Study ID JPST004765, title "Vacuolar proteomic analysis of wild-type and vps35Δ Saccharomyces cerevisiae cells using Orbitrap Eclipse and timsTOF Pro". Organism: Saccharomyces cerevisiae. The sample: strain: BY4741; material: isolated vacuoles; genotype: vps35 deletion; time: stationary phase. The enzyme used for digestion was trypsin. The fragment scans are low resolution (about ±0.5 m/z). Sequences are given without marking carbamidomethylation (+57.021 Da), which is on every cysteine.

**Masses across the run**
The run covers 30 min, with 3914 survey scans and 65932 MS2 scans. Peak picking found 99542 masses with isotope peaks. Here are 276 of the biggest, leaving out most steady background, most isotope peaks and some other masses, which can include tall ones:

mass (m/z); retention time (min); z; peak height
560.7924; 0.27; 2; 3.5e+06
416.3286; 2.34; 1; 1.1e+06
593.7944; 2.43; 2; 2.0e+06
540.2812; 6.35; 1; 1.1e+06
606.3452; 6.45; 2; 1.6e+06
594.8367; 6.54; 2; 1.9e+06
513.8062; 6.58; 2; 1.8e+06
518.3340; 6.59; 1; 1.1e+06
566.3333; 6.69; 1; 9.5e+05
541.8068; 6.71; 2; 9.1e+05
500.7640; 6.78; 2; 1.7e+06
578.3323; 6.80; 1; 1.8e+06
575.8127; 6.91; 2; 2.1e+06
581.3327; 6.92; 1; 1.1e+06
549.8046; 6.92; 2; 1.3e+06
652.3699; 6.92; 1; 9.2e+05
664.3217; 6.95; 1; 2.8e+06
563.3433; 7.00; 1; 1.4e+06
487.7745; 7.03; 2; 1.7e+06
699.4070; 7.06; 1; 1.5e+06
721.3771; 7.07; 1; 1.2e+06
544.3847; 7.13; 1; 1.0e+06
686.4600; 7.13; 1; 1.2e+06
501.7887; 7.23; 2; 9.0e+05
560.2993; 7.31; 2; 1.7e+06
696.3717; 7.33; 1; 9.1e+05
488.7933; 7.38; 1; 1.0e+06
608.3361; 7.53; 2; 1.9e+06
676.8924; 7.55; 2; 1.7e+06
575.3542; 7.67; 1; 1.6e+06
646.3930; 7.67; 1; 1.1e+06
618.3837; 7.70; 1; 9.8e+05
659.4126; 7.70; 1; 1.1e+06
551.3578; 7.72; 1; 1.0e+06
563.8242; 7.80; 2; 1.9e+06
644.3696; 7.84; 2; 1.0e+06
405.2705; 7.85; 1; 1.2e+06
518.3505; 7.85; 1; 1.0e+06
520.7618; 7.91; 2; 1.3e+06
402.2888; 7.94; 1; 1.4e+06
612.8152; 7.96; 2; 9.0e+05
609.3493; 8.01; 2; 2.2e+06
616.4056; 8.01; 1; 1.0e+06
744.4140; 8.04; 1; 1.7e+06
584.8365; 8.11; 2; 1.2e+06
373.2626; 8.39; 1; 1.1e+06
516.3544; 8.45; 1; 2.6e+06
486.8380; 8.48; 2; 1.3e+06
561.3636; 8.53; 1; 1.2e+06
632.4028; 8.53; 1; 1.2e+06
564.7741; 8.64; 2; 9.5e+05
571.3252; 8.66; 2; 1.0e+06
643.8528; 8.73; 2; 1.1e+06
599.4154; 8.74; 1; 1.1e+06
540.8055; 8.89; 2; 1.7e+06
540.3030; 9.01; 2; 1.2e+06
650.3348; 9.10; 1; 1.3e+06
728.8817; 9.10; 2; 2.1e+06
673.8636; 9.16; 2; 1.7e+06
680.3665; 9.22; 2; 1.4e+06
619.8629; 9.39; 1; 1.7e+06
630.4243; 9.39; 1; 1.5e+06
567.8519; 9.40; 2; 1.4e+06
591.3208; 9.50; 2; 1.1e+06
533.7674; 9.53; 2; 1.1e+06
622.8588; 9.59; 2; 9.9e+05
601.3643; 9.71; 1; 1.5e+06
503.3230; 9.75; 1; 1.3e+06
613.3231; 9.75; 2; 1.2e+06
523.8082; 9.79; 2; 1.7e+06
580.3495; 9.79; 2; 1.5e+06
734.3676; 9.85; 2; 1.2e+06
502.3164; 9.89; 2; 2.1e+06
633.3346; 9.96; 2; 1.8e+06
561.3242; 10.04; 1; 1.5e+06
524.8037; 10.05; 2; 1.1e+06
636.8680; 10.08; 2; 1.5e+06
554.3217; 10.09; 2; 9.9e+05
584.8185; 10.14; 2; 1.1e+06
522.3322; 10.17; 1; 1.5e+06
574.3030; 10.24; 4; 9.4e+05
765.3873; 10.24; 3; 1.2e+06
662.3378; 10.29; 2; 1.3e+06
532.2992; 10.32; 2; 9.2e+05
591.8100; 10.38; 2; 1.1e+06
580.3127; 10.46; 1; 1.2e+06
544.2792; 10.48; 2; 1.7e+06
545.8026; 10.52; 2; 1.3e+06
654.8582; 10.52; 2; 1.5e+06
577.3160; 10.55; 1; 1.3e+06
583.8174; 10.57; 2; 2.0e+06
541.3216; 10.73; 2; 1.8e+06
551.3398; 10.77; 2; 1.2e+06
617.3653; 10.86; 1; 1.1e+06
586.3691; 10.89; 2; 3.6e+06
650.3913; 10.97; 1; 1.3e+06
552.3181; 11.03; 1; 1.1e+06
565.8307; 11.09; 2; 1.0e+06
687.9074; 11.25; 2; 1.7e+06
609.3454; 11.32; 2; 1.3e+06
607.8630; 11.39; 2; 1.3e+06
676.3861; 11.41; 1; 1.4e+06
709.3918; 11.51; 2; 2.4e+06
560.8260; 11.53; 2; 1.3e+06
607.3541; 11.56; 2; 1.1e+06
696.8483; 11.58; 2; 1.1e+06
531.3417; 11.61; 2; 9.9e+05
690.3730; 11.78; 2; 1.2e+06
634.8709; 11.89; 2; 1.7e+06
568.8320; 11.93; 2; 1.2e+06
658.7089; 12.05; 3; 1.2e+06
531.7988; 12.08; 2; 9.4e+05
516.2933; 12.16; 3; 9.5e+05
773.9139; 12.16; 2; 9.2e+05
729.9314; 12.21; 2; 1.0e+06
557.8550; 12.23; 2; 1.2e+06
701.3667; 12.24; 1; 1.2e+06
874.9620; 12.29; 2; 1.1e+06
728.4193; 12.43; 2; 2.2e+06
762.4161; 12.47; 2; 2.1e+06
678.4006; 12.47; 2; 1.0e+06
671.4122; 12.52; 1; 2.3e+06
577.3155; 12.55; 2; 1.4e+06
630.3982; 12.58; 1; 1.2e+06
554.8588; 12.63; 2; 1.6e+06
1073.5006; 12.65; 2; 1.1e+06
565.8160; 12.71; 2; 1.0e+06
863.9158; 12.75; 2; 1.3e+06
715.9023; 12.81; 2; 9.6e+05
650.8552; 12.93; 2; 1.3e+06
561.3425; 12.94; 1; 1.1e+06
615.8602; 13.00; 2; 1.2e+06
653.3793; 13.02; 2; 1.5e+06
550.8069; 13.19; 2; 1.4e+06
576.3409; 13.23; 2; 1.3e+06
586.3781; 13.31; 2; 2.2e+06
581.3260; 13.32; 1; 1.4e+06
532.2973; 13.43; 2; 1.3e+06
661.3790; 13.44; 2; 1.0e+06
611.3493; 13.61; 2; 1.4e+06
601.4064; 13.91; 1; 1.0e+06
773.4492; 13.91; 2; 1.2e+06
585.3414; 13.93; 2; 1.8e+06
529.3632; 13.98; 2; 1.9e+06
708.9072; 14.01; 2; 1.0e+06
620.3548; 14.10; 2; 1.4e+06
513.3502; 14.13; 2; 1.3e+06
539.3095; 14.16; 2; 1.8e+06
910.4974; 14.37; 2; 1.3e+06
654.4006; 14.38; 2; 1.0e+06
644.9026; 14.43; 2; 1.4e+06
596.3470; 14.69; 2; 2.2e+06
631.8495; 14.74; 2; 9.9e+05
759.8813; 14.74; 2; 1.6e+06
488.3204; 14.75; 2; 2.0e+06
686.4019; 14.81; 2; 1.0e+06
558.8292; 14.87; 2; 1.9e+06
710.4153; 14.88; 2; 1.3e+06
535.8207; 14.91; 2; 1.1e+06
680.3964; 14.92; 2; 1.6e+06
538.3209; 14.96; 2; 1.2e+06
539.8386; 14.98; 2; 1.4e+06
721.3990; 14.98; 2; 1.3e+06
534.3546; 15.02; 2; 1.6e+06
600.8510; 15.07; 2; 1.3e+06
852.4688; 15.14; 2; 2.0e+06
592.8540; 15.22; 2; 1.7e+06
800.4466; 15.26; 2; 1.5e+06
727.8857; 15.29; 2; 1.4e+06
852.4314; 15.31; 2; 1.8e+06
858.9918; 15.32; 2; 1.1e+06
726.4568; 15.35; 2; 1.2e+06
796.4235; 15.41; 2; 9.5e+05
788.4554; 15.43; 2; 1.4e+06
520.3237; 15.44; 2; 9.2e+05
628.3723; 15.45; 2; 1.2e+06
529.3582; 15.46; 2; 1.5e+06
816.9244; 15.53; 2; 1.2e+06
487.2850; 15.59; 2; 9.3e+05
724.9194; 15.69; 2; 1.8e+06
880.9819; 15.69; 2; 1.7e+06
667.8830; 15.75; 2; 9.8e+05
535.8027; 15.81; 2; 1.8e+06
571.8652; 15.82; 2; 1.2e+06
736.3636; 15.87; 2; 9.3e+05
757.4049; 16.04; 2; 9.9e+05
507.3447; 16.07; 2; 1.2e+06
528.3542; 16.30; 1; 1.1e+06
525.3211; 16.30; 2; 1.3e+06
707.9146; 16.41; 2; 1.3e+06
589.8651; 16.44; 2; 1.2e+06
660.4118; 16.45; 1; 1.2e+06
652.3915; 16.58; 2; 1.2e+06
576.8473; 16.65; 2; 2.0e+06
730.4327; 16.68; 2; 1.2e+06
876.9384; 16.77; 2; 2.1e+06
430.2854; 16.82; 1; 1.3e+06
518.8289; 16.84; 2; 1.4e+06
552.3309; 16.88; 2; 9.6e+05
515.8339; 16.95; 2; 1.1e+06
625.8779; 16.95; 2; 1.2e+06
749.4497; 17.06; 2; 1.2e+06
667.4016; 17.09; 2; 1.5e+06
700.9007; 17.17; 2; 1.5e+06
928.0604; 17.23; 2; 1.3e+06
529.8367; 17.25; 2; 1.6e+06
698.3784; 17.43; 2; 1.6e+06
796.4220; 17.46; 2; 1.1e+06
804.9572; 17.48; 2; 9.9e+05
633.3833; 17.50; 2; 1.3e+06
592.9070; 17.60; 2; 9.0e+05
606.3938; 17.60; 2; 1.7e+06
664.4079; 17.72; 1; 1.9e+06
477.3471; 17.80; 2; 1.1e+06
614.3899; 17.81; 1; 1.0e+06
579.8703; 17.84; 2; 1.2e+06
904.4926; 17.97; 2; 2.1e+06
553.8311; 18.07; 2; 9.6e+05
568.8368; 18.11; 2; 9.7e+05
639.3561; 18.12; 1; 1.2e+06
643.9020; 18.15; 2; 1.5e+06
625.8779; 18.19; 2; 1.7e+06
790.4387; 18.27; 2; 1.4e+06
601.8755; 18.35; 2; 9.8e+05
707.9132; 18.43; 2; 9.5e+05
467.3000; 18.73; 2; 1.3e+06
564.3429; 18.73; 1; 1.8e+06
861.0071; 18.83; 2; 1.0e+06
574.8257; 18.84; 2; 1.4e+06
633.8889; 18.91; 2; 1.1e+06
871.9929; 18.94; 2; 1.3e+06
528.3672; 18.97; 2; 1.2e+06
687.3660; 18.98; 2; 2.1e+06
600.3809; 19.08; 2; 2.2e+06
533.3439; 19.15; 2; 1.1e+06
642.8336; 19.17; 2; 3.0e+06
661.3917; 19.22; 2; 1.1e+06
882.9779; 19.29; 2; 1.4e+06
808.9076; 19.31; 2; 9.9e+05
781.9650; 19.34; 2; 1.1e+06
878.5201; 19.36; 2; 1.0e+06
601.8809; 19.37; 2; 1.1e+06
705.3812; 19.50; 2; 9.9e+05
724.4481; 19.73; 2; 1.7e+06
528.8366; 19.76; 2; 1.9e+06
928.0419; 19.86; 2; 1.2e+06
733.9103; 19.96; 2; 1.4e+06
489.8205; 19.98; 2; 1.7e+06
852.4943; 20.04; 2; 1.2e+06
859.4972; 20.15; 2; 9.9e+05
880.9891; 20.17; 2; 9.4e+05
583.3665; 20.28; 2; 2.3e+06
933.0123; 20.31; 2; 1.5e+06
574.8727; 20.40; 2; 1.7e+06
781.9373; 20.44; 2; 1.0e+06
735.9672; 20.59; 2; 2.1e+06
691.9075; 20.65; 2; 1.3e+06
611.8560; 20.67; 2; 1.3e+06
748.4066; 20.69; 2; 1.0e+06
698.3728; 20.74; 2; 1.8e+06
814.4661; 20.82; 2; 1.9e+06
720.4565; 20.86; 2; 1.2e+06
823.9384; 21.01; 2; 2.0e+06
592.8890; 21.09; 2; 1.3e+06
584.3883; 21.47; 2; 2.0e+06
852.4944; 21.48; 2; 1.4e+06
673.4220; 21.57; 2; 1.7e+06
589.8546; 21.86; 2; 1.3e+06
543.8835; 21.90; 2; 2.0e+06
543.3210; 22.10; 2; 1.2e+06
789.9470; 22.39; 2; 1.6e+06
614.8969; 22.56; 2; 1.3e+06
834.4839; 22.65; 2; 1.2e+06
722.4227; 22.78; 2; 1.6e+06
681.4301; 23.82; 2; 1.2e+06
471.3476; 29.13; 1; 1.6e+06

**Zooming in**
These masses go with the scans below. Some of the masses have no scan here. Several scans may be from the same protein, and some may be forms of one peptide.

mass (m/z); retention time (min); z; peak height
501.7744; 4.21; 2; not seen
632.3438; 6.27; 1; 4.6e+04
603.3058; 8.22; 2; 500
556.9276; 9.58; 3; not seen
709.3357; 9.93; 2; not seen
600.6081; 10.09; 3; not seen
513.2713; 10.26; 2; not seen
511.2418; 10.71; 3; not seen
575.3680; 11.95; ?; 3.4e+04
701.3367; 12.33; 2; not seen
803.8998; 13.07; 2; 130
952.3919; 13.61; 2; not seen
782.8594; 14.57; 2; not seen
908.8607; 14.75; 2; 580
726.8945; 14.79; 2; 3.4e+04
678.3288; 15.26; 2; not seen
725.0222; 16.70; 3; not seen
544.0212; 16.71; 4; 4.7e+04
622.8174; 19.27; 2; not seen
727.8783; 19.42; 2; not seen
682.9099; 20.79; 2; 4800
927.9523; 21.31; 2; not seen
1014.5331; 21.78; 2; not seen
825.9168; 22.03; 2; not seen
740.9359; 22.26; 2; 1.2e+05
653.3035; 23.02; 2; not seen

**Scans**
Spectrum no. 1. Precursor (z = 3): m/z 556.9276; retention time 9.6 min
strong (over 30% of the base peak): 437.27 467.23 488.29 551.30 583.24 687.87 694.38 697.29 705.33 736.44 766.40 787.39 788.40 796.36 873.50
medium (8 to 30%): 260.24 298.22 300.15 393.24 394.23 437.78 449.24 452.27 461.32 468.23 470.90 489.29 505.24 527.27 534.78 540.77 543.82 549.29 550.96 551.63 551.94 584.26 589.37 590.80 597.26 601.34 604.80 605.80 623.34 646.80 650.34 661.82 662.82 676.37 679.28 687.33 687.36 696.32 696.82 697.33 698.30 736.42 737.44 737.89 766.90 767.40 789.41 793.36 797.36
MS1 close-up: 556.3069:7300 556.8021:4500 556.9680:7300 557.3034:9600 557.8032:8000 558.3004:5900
Match: HGTGDDNVHFQNSLK
Confidence: very strong
From: Dipeptidyl aminopeptidase B (DAP2, P18962)
Peak assignments:
260.24	y2
437.27	y7 2+
461.32	y4
467.23	b9 2+
540.77	b10 2+
543.82	y9 2+
551.30	prec-H2O 3+
583.24	b6
584.26	b6 13C
589.37	y5
601.34	y10 2+
604.80	b11 2+
661.82	b12 2+
687.36	y12 2+
697.29	b7
705.33	b13 2+
736.44	y6
737.44	y6 13C
737.89	y13 2+
766.40	y14 2+
796.36	b8
797.36	b8 13C
873.50	y7

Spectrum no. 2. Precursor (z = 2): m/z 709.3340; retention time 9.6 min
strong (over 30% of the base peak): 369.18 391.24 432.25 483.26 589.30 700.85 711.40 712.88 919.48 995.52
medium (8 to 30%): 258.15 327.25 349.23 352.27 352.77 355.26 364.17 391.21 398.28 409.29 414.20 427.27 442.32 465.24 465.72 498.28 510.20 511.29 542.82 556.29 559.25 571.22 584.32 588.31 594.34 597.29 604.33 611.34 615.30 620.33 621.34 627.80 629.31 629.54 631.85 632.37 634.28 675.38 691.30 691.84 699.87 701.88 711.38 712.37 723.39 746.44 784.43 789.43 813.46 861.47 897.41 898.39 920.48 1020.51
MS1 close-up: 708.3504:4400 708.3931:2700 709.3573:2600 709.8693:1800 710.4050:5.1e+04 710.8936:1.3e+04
Match: EQEIENNGLPM(+15.99)K
Confidence: strong
From: Imitation switch two complex protein 1 (ITC1, P53125)
Peak assignments:
258.15	b2
369.18	b3-H2O
391.24	y3
483.26	b4-NH3
611.34	b5-H2O
629.31	b5
675.38	y6
789.43	y7
897.41	b8-NH3

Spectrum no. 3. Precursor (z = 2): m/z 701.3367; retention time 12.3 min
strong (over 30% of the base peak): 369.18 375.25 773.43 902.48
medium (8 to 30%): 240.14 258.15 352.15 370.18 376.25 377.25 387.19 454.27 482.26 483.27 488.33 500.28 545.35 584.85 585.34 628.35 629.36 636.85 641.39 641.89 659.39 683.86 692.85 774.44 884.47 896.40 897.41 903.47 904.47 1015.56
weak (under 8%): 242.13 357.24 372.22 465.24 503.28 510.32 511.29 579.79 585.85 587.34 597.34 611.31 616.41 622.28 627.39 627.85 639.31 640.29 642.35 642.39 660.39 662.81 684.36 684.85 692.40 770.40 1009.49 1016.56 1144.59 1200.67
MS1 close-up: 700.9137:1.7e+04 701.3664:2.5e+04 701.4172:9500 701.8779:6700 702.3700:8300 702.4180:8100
Against scan 2, this peptide measures about 15.99 Da lighter. The peaks in common include that scan's b2 and b5. Moved by the same mass: that scan's y3 to 375.25, y6 to 659.39, y7 to 773.43.
Match: EQEIENNGLPMK
Confidence: very strong
From: Imitation switch two complex protein 1 (ITC1, P53125)
Peak assignments:
240.14	b2-H2O
258.15	b2
357.24	y3-H2O
369.18	b3-H2O
375.25	y3
376.25	y3 13C
387.19	b3
482.26	b4-H2O
488.33	y4
500.28	b4
545.35	y5
611.31	b5-H2O
629.36	b5
636.85	y11 2+
641.39	y6-H2O
659.39	y6
692.40	prec-H2O 2+
773.43	y7
774.44	y7 13C
884.47	y8-H2O
896.40	b8-H2O
902.48	y8
903.47	y8 13C
1009.49	b9-H2O
1015.56	y9
1016.56	y9 13C
1144.59	y10

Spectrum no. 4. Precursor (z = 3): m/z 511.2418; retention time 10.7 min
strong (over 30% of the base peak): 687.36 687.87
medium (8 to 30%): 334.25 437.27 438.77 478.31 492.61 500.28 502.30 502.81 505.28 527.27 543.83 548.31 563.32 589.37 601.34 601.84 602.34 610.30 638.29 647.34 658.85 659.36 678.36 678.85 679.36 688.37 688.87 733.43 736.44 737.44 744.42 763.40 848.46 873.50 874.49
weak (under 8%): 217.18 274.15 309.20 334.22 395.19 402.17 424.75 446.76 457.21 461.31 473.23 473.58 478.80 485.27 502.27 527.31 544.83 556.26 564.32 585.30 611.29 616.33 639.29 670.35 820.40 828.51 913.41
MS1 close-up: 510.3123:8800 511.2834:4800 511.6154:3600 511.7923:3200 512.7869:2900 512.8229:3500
Compared with scan 1, the neutral mass is about 137.06 Da lighter. The peaks in common include that scan's y4, y5, y6, y7, y7 2+, y9 2+, y10 2+ and y12 2+. Shifted by that mass: scan 1's b8 to 659.36 (b7 here).
Match: GTGDDNVHFQNSLK
Confidence: very strong
From: Dipeptidyl aminopeptidase B (DAP2, P18962)
Peak assignments:
437.27	y7 2+
461.31	y4
492.61	y13 3+
505.28	prec-H2O 3+
527.27	b10-H2O 2+
543.83	y9 2+
589.37	y5
601.34	y10 2+
658.85	y11 2+
659.36	b7
687.36	y12 2+
736.44	y6
873.50	y7

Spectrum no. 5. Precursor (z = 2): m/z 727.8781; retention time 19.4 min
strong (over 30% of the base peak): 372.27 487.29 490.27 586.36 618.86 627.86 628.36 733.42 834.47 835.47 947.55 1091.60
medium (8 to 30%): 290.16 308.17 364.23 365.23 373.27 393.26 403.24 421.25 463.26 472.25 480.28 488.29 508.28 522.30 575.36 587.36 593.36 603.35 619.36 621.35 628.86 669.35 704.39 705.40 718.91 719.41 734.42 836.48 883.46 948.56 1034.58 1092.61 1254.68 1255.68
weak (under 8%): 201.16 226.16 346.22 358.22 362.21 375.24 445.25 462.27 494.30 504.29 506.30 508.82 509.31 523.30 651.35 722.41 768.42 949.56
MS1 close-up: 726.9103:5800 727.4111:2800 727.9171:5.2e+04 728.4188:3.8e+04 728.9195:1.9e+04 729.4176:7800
Match: SLYGSLTFVDPQK
Confidence: very strong
From: Dipeptidyl aminopeptidase B (DAP2, P18962)
Peak assignments:
201.16	b2
346.22	b3-H2O
358.22	y6-H2O 2+
364.23	b3
372.27	y3
373.27	y3 13C
393.26	a4
403.24	b4-H2O
421.25	b4
480.28	a5
487.29	y4
488.29	y4 13C
490.27	b5-H2O
508.28	b5
508.82	y9-H2O 2+
586.36	y5
587.36	y5 13C
593.36	a6
603.35	b6-H2O
618.86	y11-H2O 2+
621.35	b6
627.86	y11 2+
704.39	b7-H2O
705.40	b7-H2O 13C
718.91	prec-H2O 2+
722.41	b7
733.42	y6
734.42	y6 13C
834.47	y7
835.47	y7 13C
947.55	y8
948.56	y8 13C
1034.58	y9
1091.60	y10
1092.61	y10 13C
1254.68	y11
1255.68	y11 13C

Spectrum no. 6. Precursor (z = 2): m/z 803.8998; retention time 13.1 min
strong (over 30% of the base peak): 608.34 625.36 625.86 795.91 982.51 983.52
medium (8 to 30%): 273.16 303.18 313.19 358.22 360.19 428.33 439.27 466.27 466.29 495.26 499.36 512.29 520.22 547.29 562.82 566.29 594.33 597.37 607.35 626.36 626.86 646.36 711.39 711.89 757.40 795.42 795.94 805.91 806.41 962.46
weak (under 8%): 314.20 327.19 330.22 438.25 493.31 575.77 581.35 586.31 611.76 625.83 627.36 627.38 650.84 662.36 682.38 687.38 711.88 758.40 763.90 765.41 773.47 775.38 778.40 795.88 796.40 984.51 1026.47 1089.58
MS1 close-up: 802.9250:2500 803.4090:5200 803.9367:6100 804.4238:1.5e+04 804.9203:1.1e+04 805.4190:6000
Match: SVGNPGLPQYQYQR
Confidence: very strong
From: Imitation switch two complex protein 1 (ITC1, P53125)
Peak assignments:
303.18	y2
330.22	a4
358.22	b4
438.25	b5-NH3
466.29	y3
495.26	b6-NH3
512.29	b6
594.33	y4
597.37	a7
607.35	b7-H2O
608.34	b7-NH3
625.36	b7
682.38	y11 2+
757.40	y5
758.40	y5 13C
982.51	y7
983.52	y7 13C

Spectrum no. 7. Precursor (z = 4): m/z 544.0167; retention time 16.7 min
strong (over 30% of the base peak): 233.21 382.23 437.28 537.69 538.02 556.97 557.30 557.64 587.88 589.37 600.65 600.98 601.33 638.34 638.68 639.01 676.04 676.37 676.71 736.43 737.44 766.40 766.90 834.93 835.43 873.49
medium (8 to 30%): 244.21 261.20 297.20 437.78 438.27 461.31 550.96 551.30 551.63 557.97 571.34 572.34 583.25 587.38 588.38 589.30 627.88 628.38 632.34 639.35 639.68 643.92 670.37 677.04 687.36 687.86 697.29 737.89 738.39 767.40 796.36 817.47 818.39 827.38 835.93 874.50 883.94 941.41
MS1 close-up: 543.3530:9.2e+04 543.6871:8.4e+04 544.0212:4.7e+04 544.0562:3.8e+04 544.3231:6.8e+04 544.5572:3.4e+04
Compared with scan 1, this peptide measures about 504.28 Da heavier. The peaks in common include that scan's y4, y5, y6, y7, y12 2+, y13 2+ and y14 2+.
Match: FLLMHGTGDDNVHFQNSLK
Confidence: very strong
From: Dipeptidyl aminopeptidase B (DAP2, P18962)
Peak assignments:
233.21	a2
261.20	b2
461.31	y4
557.30	y15 3+
571.34	y5-H2O
589.37	y5
601.33	y10 2+ or b11 2+
638.68	y17 3+ or b17 3+
676.37	y18 3+ or b18 3+
687.36	y12 2+
736.43	y6
737.44	y6 13C
737.89	y13 2+
766.40	y14 2+
834.93	y15 2+
873.49	y7
874.50	y7 13C

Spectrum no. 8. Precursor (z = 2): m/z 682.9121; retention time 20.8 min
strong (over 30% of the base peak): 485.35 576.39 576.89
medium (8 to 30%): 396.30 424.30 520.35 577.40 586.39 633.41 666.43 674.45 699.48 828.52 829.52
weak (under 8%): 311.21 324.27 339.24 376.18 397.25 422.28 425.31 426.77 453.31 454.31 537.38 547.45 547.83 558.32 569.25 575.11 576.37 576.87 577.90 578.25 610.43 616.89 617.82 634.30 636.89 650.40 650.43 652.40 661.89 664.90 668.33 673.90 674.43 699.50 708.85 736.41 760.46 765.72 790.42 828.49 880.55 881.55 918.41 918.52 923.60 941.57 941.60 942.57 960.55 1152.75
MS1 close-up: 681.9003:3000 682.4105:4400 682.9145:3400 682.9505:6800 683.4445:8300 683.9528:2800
Match: VNPLIELTPIQK
Confidence: very strong
From: Imitation switch two complex protein 1 (ITC1, P53125)
Peak assignments:
311.21	b3
396.30	a4
424.30	b4
425.31	b4 13C
485.35	y4
520.35	b5-NH3
537.38	b5
576.39	y10 2+
586.39	y5
633.41	y11 2+
666.43	b6
699.48	y6
828.52	y7
880.55	b8
923.60	y8-H2O
941.60	y8
942.57	y8 13C
960.55	b9-NH3

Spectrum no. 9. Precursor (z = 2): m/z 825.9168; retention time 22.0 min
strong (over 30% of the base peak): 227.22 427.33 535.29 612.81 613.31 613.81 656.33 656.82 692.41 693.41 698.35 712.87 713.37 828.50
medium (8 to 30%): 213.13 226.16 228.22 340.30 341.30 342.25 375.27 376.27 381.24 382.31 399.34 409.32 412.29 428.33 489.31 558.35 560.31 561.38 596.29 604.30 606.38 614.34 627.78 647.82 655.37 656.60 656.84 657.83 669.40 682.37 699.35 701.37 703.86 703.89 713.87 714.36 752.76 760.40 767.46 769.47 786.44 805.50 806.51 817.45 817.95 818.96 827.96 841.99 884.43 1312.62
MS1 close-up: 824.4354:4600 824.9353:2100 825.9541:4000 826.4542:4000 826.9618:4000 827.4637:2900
Match: LLLSPDQWYCIDK
Confidence: strong
From: Imitation switch two complex protein 1 (ITC1, P53125)
Peak assignments:
227.22	b2
340.30	b3
375.27	y3
399.34	a4
409.32	b4-H2O
427.33	b4
428.33	b4 13C
535.29	y4
612.81	y9 2+
656.33	y10 2+
698.35	y5
712.87	y11 2+
767.46	b7
769.47	y12 2+
884.43	y6

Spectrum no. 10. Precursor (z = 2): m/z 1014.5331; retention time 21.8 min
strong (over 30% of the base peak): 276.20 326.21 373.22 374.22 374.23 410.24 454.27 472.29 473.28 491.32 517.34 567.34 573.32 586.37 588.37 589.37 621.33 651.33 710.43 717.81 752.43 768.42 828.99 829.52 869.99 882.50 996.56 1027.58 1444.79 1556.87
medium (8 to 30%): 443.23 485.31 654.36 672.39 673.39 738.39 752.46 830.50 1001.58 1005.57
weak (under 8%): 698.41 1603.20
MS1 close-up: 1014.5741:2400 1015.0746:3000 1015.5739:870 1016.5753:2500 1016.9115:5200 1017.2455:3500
Match: TEAAVLSNLQGDLQAIQEK
Confidence: strong
From: Imitation switch two complex protein 1 (ITC1, P53125)
Peak assignments:
276.20	y2
373.22	b4
454.27	b5-H2O
472.29	b5
517.34	y4
567.34	b6-H2O
588.37	y5
654.36	b7-H2O
672.39	b7
698.41	y6-H2O
768.42	b8-H2O
829.52	y7
830.50	y7 13C
882.50	b9-NH3
1001.58	y9
1005.57	prec-H2O 2+
1027.58	b10
1556.87	y14

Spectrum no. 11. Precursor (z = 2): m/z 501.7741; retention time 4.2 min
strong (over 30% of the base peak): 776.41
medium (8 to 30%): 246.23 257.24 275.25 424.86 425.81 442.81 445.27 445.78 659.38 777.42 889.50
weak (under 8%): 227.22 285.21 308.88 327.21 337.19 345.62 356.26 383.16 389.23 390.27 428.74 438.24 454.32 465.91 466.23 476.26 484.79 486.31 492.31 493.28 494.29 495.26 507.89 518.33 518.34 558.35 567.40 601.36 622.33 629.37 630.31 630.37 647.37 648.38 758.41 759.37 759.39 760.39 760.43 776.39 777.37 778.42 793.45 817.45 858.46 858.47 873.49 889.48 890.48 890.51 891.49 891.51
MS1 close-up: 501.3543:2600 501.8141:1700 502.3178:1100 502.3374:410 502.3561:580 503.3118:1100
Match: LIEEQDKK
Confidence: strong
From: Imitation switch two complex protein 1 (ITC1, P53125)
Peak assignments:
227.22	b2
257.24	y2-H2O
275.25	y2
356.26	b3
390.27	y3
445.27	y7 2+
518.33	y4
629.37	y5-H2O
630.31	y5-NH3
647.37	y5
758.41	y6-H2O
759.39	y6-NH3
776.41	y6
777.37	y6 13C
889.50	y7
890.48	y7 13C

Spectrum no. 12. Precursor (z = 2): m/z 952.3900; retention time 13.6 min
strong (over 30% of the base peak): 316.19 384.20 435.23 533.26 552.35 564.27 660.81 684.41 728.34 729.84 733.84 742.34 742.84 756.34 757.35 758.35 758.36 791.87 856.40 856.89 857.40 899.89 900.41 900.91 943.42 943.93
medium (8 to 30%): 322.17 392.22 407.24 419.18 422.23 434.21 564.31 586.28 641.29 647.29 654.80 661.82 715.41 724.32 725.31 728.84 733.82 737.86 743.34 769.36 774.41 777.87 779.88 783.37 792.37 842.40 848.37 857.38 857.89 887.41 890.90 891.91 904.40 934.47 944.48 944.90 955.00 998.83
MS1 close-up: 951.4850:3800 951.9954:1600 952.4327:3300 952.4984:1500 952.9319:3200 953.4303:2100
Match: YMHTPQENFDGYVESS
Confidence: very strong
From: Dipeptidyl aminopeptidase B (DAP2, P18962)
Peak assignments:
322.17	y3
533.26	b4
641.29	y6
756.34	y7
758.35	b6
887.41	b7
943.42	prec-H2O 2+

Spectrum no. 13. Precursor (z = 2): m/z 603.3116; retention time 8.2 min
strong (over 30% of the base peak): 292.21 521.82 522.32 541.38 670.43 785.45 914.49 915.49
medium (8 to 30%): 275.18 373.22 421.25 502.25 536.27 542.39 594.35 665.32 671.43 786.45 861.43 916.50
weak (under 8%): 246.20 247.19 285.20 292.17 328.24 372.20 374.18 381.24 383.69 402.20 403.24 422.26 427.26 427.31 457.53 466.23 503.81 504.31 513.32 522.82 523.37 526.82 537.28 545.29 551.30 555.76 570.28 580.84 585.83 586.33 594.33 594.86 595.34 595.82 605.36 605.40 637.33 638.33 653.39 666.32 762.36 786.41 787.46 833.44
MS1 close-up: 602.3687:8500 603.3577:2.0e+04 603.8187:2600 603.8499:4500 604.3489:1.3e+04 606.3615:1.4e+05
Match: YKEDEPVVAR
Confidence: very strong
From: Imitation switch two complex protein 1 (ITC1, P53125)
Peak assignments:
246.20	y2
275.18	b2-NH3
292.21	b2
328.24	y3-NH3
421.25	b3
422.26	b3 13C
427.26	y4-NH3
521.82	y9 2+
536.27	b4
537.28	b4 13C
541.38	y5
542.39	y5 13C
594.35	prec-H2O 2+
637.33	a5
653.39	y6-NH3
665.32	b5
666.32	b5 13C
670.43	y6
671.43	y6 13C
762.36	b6
785.45	y7
786.41	y7 13C
833.44	a7
861.43	b7
914.49	y8
915.49	y8 13C

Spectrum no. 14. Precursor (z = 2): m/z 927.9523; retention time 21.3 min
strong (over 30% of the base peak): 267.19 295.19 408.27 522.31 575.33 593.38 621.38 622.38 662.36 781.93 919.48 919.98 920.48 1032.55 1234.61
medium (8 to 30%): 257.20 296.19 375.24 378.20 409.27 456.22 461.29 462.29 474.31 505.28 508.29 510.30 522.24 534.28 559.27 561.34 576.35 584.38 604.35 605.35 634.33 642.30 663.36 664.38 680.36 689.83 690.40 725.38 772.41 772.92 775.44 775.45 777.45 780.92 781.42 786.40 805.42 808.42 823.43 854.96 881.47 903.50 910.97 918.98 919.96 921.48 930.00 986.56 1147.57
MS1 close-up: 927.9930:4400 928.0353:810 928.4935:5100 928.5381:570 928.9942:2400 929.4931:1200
Match: FFLNVSDEQLSNWQK
Confidence: very strong
From: Imitation switch two complex protein 1 (ITC1, P53125)
Peak assignments:
257.20	y2-H2O
267.19	a2
295.19	b2
408.27	b3
461.29	y3
505.28	b4-NH3
522.31	b4
575.33	y4
593.38	a5
604.35	b5-NH3
621.38	b5
622.38	b5 13C
662.36	y5
663.36	y5 13C
680.36	a6
690.40	b6-H2O
775.44	y6
780.92	y13 2+
805.42	b7-H2O
823.43	b7
903.50	y7
918.98	prec-H2O 2+
1032.55	y8
1147.57	y9
1234.61	y10

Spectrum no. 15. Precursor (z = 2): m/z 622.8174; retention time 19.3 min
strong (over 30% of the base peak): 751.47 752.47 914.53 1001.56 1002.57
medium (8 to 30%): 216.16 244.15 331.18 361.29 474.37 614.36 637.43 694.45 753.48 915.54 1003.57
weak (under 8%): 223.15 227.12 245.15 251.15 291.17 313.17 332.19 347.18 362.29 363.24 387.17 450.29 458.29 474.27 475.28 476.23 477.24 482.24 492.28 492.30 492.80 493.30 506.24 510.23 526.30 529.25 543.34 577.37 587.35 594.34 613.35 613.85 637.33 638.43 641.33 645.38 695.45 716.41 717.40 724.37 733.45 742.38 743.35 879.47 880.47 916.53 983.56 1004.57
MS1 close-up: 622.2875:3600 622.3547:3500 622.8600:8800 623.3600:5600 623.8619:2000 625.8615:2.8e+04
Match: GWSYGGYLTLK
Confidence: very strong
From: Dipeptidyl aminopeptidase B (DAP2, P18962)
Peak assignments:
216.16	a2
244.15	b2
313.17	b3-H2O
331.18	b3
361.29	y3
474.37	y4
475.28	y4 13C
476.23	b4-H2O
594.34	y10 2+
637.43	y5
694.45	y6
695.45	y6 13C
733.45	y7-H2O
751.47	y7
752.47	y7 13C
914.53	y8
915.54	y8 13C
983.56	y9-H2O
1001.56	y9
1002.57	y9 13C

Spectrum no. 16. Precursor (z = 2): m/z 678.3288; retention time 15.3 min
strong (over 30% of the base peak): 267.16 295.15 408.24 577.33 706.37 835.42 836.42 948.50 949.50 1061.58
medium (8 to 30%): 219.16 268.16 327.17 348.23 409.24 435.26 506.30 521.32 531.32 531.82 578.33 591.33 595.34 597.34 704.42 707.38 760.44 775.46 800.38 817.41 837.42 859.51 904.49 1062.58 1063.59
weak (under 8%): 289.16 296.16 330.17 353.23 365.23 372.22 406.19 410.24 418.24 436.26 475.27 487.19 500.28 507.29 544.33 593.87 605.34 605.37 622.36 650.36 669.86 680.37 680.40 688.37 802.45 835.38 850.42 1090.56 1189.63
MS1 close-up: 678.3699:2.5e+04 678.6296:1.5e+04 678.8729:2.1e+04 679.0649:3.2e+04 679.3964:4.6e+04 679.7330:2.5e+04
Match: YMLIEEAASSNK
Confidence: very strong
From: Imitation switch two complex protein 1 (ITC1, P53125)
Peak assignments:
267.16	a2
289.16	y6 2+
295.15	b2
330.17	y3-H2O
348.23	y3
408.24	b3
409.24	b3 13C
435.26	y4
436.26	y4 13C
506.30	y5
507.29	y5 13C
521.32	b4
531.32	y10 2+
577.33	y6
578.33	y6 13C
622.36	a5
650.36	b5
688.37	y7-H2O
706.37	y7
707.38	y7 13C
817.41	y8-H2O
835.42	y8
836.42	y8 13C
850.42	b7
948.50	y9
949.50	y9 13C
1061.58	y10
1062.58	y10 13C

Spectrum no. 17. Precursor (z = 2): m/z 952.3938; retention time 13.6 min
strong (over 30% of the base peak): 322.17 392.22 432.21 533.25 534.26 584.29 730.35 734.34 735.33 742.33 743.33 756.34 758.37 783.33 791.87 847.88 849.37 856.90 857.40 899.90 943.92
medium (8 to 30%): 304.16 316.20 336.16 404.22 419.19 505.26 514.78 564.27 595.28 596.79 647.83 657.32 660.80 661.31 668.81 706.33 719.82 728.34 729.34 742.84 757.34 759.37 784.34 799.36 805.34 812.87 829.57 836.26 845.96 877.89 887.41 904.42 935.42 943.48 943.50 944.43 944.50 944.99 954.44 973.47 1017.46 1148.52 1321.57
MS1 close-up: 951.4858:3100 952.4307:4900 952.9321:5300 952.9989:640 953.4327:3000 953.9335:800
Same precursor as scan 12 and at about the same time. Shared peaks include scan 12's b4, b6, b7, y3 and y7.
Match: YMHTPQENFDGYVESS
Confidence: very strong
From: Dipeptidyl aminopeptidase B (DAP2, P18962)
Peak assignments:
304.16	y3-H2O
322.17	y3
404.22	a3
432.21	b3
505.26	a4
533.25	b4
584.29	y5
660.80	b11 2+
730.35	a6
742.33	b12 2+
756.34	y7
757.34	y7 13C
758.37	b6
759.37	b6 13C
791.87	b13 2+
805.34	y14 2+
887.41	b7
899.90	b15 2+
943.50	prec-H2O 2+
973.47	a8
1017.46	y9
1148.52	b9

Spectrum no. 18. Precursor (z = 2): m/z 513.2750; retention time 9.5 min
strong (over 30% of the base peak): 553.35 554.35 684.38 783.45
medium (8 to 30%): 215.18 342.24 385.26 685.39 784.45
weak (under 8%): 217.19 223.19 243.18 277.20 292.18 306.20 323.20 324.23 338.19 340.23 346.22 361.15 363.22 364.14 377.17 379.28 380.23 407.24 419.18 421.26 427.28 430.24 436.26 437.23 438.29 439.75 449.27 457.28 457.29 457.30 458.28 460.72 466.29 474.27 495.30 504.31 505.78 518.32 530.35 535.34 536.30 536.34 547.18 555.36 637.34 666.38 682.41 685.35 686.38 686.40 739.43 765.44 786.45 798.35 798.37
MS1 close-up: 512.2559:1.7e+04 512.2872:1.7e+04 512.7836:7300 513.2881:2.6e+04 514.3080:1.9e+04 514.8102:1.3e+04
Match: EIVMPAHTK
Confidence: very strong
From: Imitation switch two complex protein 1 (ITC1, P53125)
Peak assignments:
215.18	a2
243.18	b2
277.20	y5 2+
324.23	b3-H2O
342.24	b3
385.26	y3
438.29	y4-H2O
504.31	prec-H2O 2+
535.34	y5-H2O
536.34	y5-NH3
553.35	y5
554.35	y5 13C
666.38	y6-H2O
684.38	y6
685.35	y6 13C
783.45	y7
784.45	y7 13C

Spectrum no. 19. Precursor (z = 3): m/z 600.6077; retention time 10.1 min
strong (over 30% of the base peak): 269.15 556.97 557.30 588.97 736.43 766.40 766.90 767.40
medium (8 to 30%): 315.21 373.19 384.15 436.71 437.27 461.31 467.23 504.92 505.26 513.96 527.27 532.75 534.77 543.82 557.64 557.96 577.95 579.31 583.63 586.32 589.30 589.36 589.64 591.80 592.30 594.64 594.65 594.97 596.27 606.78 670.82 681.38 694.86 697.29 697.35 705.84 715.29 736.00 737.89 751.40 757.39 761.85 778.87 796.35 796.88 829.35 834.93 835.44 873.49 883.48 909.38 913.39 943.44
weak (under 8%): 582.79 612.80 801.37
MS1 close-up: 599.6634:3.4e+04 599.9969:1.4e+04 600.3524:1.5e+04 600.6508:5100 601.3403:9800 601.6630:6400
Relative to scan 1, this peptide measures about 131.04 Da heavier. Recurring here: that scan's y4, y5, y6, y7, y9 2+, y13 2+ and y14 2+. Shifted by that mass, divided by the ion's charge: scan 1's b9 2+ to 532.75 (b10 2+ here).
Match: MHGTGDDNVHFQNSLK
Confidence: very strong
From: Dipeptidyl aminopeptidase B (DAP2, P18962)
Peak assignments:
269.15	b2
461.31	y4
532.75	b10 2+
543.82	y9 2+
556.97	y15 3+
589.30	y5
594.97	prec-H2O 3+
736.43	y6
737.89	y13 2+
766.40	y14 2+
834.93	y15 2+
873.49	y7
909.38	b9-H2O

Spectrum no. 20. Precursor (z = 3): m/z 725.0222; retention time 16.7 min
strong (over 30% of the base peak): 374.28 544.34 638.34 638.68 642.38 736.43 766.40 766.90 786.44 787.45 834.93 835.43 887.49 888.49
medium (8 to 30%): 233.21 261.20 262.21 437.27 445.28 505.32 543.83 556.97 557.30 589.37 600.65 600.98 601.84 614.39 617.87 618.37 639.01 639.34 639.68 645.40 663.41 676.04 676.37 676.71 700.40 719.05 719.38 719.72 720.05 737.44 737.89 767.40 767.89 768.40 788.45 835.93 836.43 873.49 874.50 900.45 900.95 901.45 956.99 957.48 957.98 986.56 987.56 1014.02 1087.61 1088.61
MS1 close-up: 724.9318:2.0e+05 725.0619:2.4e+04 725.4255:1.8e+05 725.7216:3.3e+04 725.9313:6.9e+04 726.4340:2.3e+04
The same neutral mass as scan 7, in a different charge state and at about the same time. The peaks in common include scan 7's b2, y5, y6, y7, y13 2+, y14 2+, y15 2+ and y15 3+.
Match: FLLMHGTGDDNVHFQNSLK
Confidence: very strong
From: Dipeptidyl aminopeptidase B (DAP2, P18962)
Peak assignments:
233.21	a2
261.20	b2
374.28	b3
437.27	y7 2+
505.32	b4
543.83	y9 2+
557.30	y15 3+
589.37	y5
614.39	a5
638.34	y17 3+
642.38	b5
676.37	y18 3+ or b18 3+
736.43	y6
737.44	y6 13C
737.89	y13 2+
766.40	y14 2+
834.93	y15 2+
873.49	y7
900.45	y16 2+
956.99	y17 2+
1087.61	b10
1088.61	b10 13C

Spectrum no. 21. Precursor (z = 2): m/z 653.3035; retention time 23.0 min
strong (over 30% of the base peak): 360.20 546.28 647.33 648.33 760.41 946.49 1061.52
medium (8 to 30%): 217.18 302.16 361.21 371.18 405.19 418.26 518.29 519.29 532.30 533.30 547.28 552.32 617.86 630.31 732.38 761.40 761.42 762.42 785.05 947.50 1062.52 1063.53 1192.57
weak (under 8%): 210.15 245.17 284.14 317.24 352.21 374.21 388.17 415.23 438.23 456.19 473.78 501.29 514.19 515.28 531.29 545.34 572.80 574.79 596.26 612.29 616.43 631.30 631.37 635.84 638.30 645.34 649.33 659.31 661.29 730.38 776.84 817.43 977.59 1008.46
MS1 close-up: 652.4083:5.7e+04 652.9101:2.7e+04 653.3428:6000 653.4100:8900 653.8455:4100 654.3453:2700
Match: IMDWLDNWGR
Confidence: very strong
From: Imitation switch two complex protein 1 (ITC1, P53125)
Peak assignments:
217.18	a2
245.17	b2
360.20	b3
361.21	b3 13C
418.26	y3
473.78	y7 2+
514.19	y4-H2O
515.28	y4-NH3
518.29	a4
531.29	y8 2+
532.30	y4
546.28	b4
547.28	b4 13C
630.31	y5-NH3
647.33	y5
648.33	y5 13C
659.31	b5
760.41	y6
761.40	y6 13C
946.49	y7
947.50	y7 13C
1061.52	y8
1062.52	y8 13C
1192.57	y9

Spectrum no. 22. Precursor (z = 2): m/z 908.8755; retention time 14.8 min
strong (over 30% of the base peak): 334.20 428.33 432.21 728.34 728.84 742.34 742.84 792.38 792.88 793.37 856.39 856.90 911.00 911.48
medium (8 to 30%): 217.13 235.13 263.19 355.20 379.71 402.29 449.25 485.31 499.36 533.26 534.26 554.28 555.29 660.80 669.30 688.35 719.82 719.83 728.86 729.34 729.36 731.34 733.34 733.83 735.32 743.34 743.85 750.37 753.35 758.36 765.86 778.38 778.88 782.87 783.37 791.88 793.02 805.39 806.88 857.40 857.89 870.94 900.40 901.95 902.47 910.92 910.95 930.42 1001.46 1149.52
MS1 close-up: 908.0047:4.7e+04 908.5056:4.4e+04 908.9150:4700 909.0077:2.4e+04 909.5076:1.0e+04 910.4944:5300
Compared with scan 12, this peptide measures about 87.03 Da lighter. The peaks in common include that scan's b4 and b6. Shifted by that mass: scan 12's y3 to 235.13 (y2 here), y6 to 554.28 (y5 here), y7 to 669.30 (y6 here).
Match: YMHTPQENFDGYVES
Confidence: very strong
From: Dipeptidyl aminopeptidase B (DAP2, P18962)
Peak assignments:
217.13	y2-H2O
235.13	y2
334.20	y3
432.21	b3
533.26	b4
554.28	y5
669.30	y6
742.34	b12 2+
758.36	b6
856.39	b14 2+
930.42	y8
1001.46	b8

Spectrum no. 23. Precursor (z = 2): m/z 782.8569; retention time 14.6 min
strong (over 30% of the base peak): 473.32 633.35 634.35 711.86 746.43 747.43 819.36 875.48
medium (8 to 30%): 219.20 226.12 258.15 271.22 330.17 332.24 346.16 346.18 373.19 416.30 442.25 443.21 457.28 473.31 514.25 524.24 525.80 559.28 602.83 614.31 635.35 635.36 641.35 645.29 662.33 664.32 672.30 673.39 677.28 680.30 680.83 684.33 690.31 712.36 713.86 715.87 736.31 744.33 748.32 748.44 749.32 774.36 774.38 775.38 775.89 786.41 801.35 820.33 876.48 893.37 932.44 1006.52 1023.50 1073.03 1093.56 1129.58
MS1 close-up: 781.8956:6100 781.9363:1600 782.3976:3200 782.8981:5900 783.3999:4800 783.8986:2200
Match: AAVDDSMELCGQIR
Confidence: very strong
From: Imitation switch two complex protein 1 (ITC1, P53125)
Peak assignments:
271.22	y2-NH3
416.30	y3
473.32	y4
559.28	b6
633.35	y5
634.35	y5 13C
662.33	y11 2+ or a7
672.30	b7-H2O
690.31	b7
711.86	y12 2+
746.43	y6
801.35	b8-H2O
819.36	b8
820.33	b8 13C
875.48	y7
876.48	y7 13C
932.44	b9
1006.52	y8
1093.56	y9

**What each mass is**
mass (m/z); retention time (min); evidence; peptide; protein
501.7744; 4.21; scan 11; LIEEQDKK; ITC1
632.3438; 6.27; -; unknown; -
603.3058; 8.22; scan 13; YKEDEPVVAR; ITC1
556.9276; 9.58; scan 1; HGTGDDNVHFQNSLK; DAP2
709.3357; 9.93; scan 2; EQEIENNGLPM(+15.99)K; ITC1
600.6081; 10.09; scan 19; MHGTGDDNVHFQNSLK; DAP2
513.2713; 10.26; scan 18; EIVMPAHTK; ITC1
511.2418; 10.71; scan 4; GTGDDNVHFQNSLK; DAP2
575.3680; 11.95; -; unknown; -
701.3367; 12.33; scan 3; EQEIENNGLPMK; ITC1
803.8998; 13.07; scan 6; SVGNPGLPQYQYQR; ITC1
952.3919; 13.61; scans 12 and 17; YMHTPQENFDGYVESS; DAP2
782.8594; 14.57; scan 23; AAVDDSMELCGQIR; ITC1
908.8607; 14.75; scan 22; YMHTPQENFDGYVES; DAP2
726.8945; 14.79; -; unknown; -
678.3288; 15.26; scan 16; YMLIEEAASSNK; ITC1
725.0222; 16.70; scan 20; FLLMHGTGDDNVHFQNSLK; DAP2
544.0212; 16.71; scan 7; FLLMHGTGDDNVHFQNSLK; DAP2
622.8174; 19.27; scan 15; GWSYGGYLTLK; DAP2
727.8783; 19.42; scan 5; SLYGSLTFVDPQK; DAP2
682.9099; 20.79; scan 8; VNPLIELTPIQK; ITC1
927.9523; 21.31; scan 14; FFLNVSDEQLSNWQK; ITC1
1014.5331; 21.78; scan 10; TEAAVLSNLQGDLQAIQEK; ITC1
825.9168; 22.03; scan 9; LLLSPDQWYCIDK; ITC1
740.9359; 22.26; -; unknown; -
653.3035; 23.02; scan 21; IMDWLDNWGR; ITC1

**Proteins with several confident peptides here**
- Scans 1, 4, 5, 7, 12, 15, 17, 19, 20 and 22: 8 peptides of Dipeptidyl aminopeptidase B (DAP2, P18962). These scans cover residues 660-672, 677-687, 720-735 and 748-766 of its 818 residues.
- Scans 2, 3, 6, 8, 9, 10, 11, 13, 14, 16, 18, 21 and 23: 12 peptides of Imitation switch two complex protein 1 (ITC1, P53125). These scans cover residues 154-167, 187-207, 270-279, 481-492, 759-772, 784-802, 840-847, 928-942, 985-996, 1006-1018 and 1025-1034 of its 1264 residues.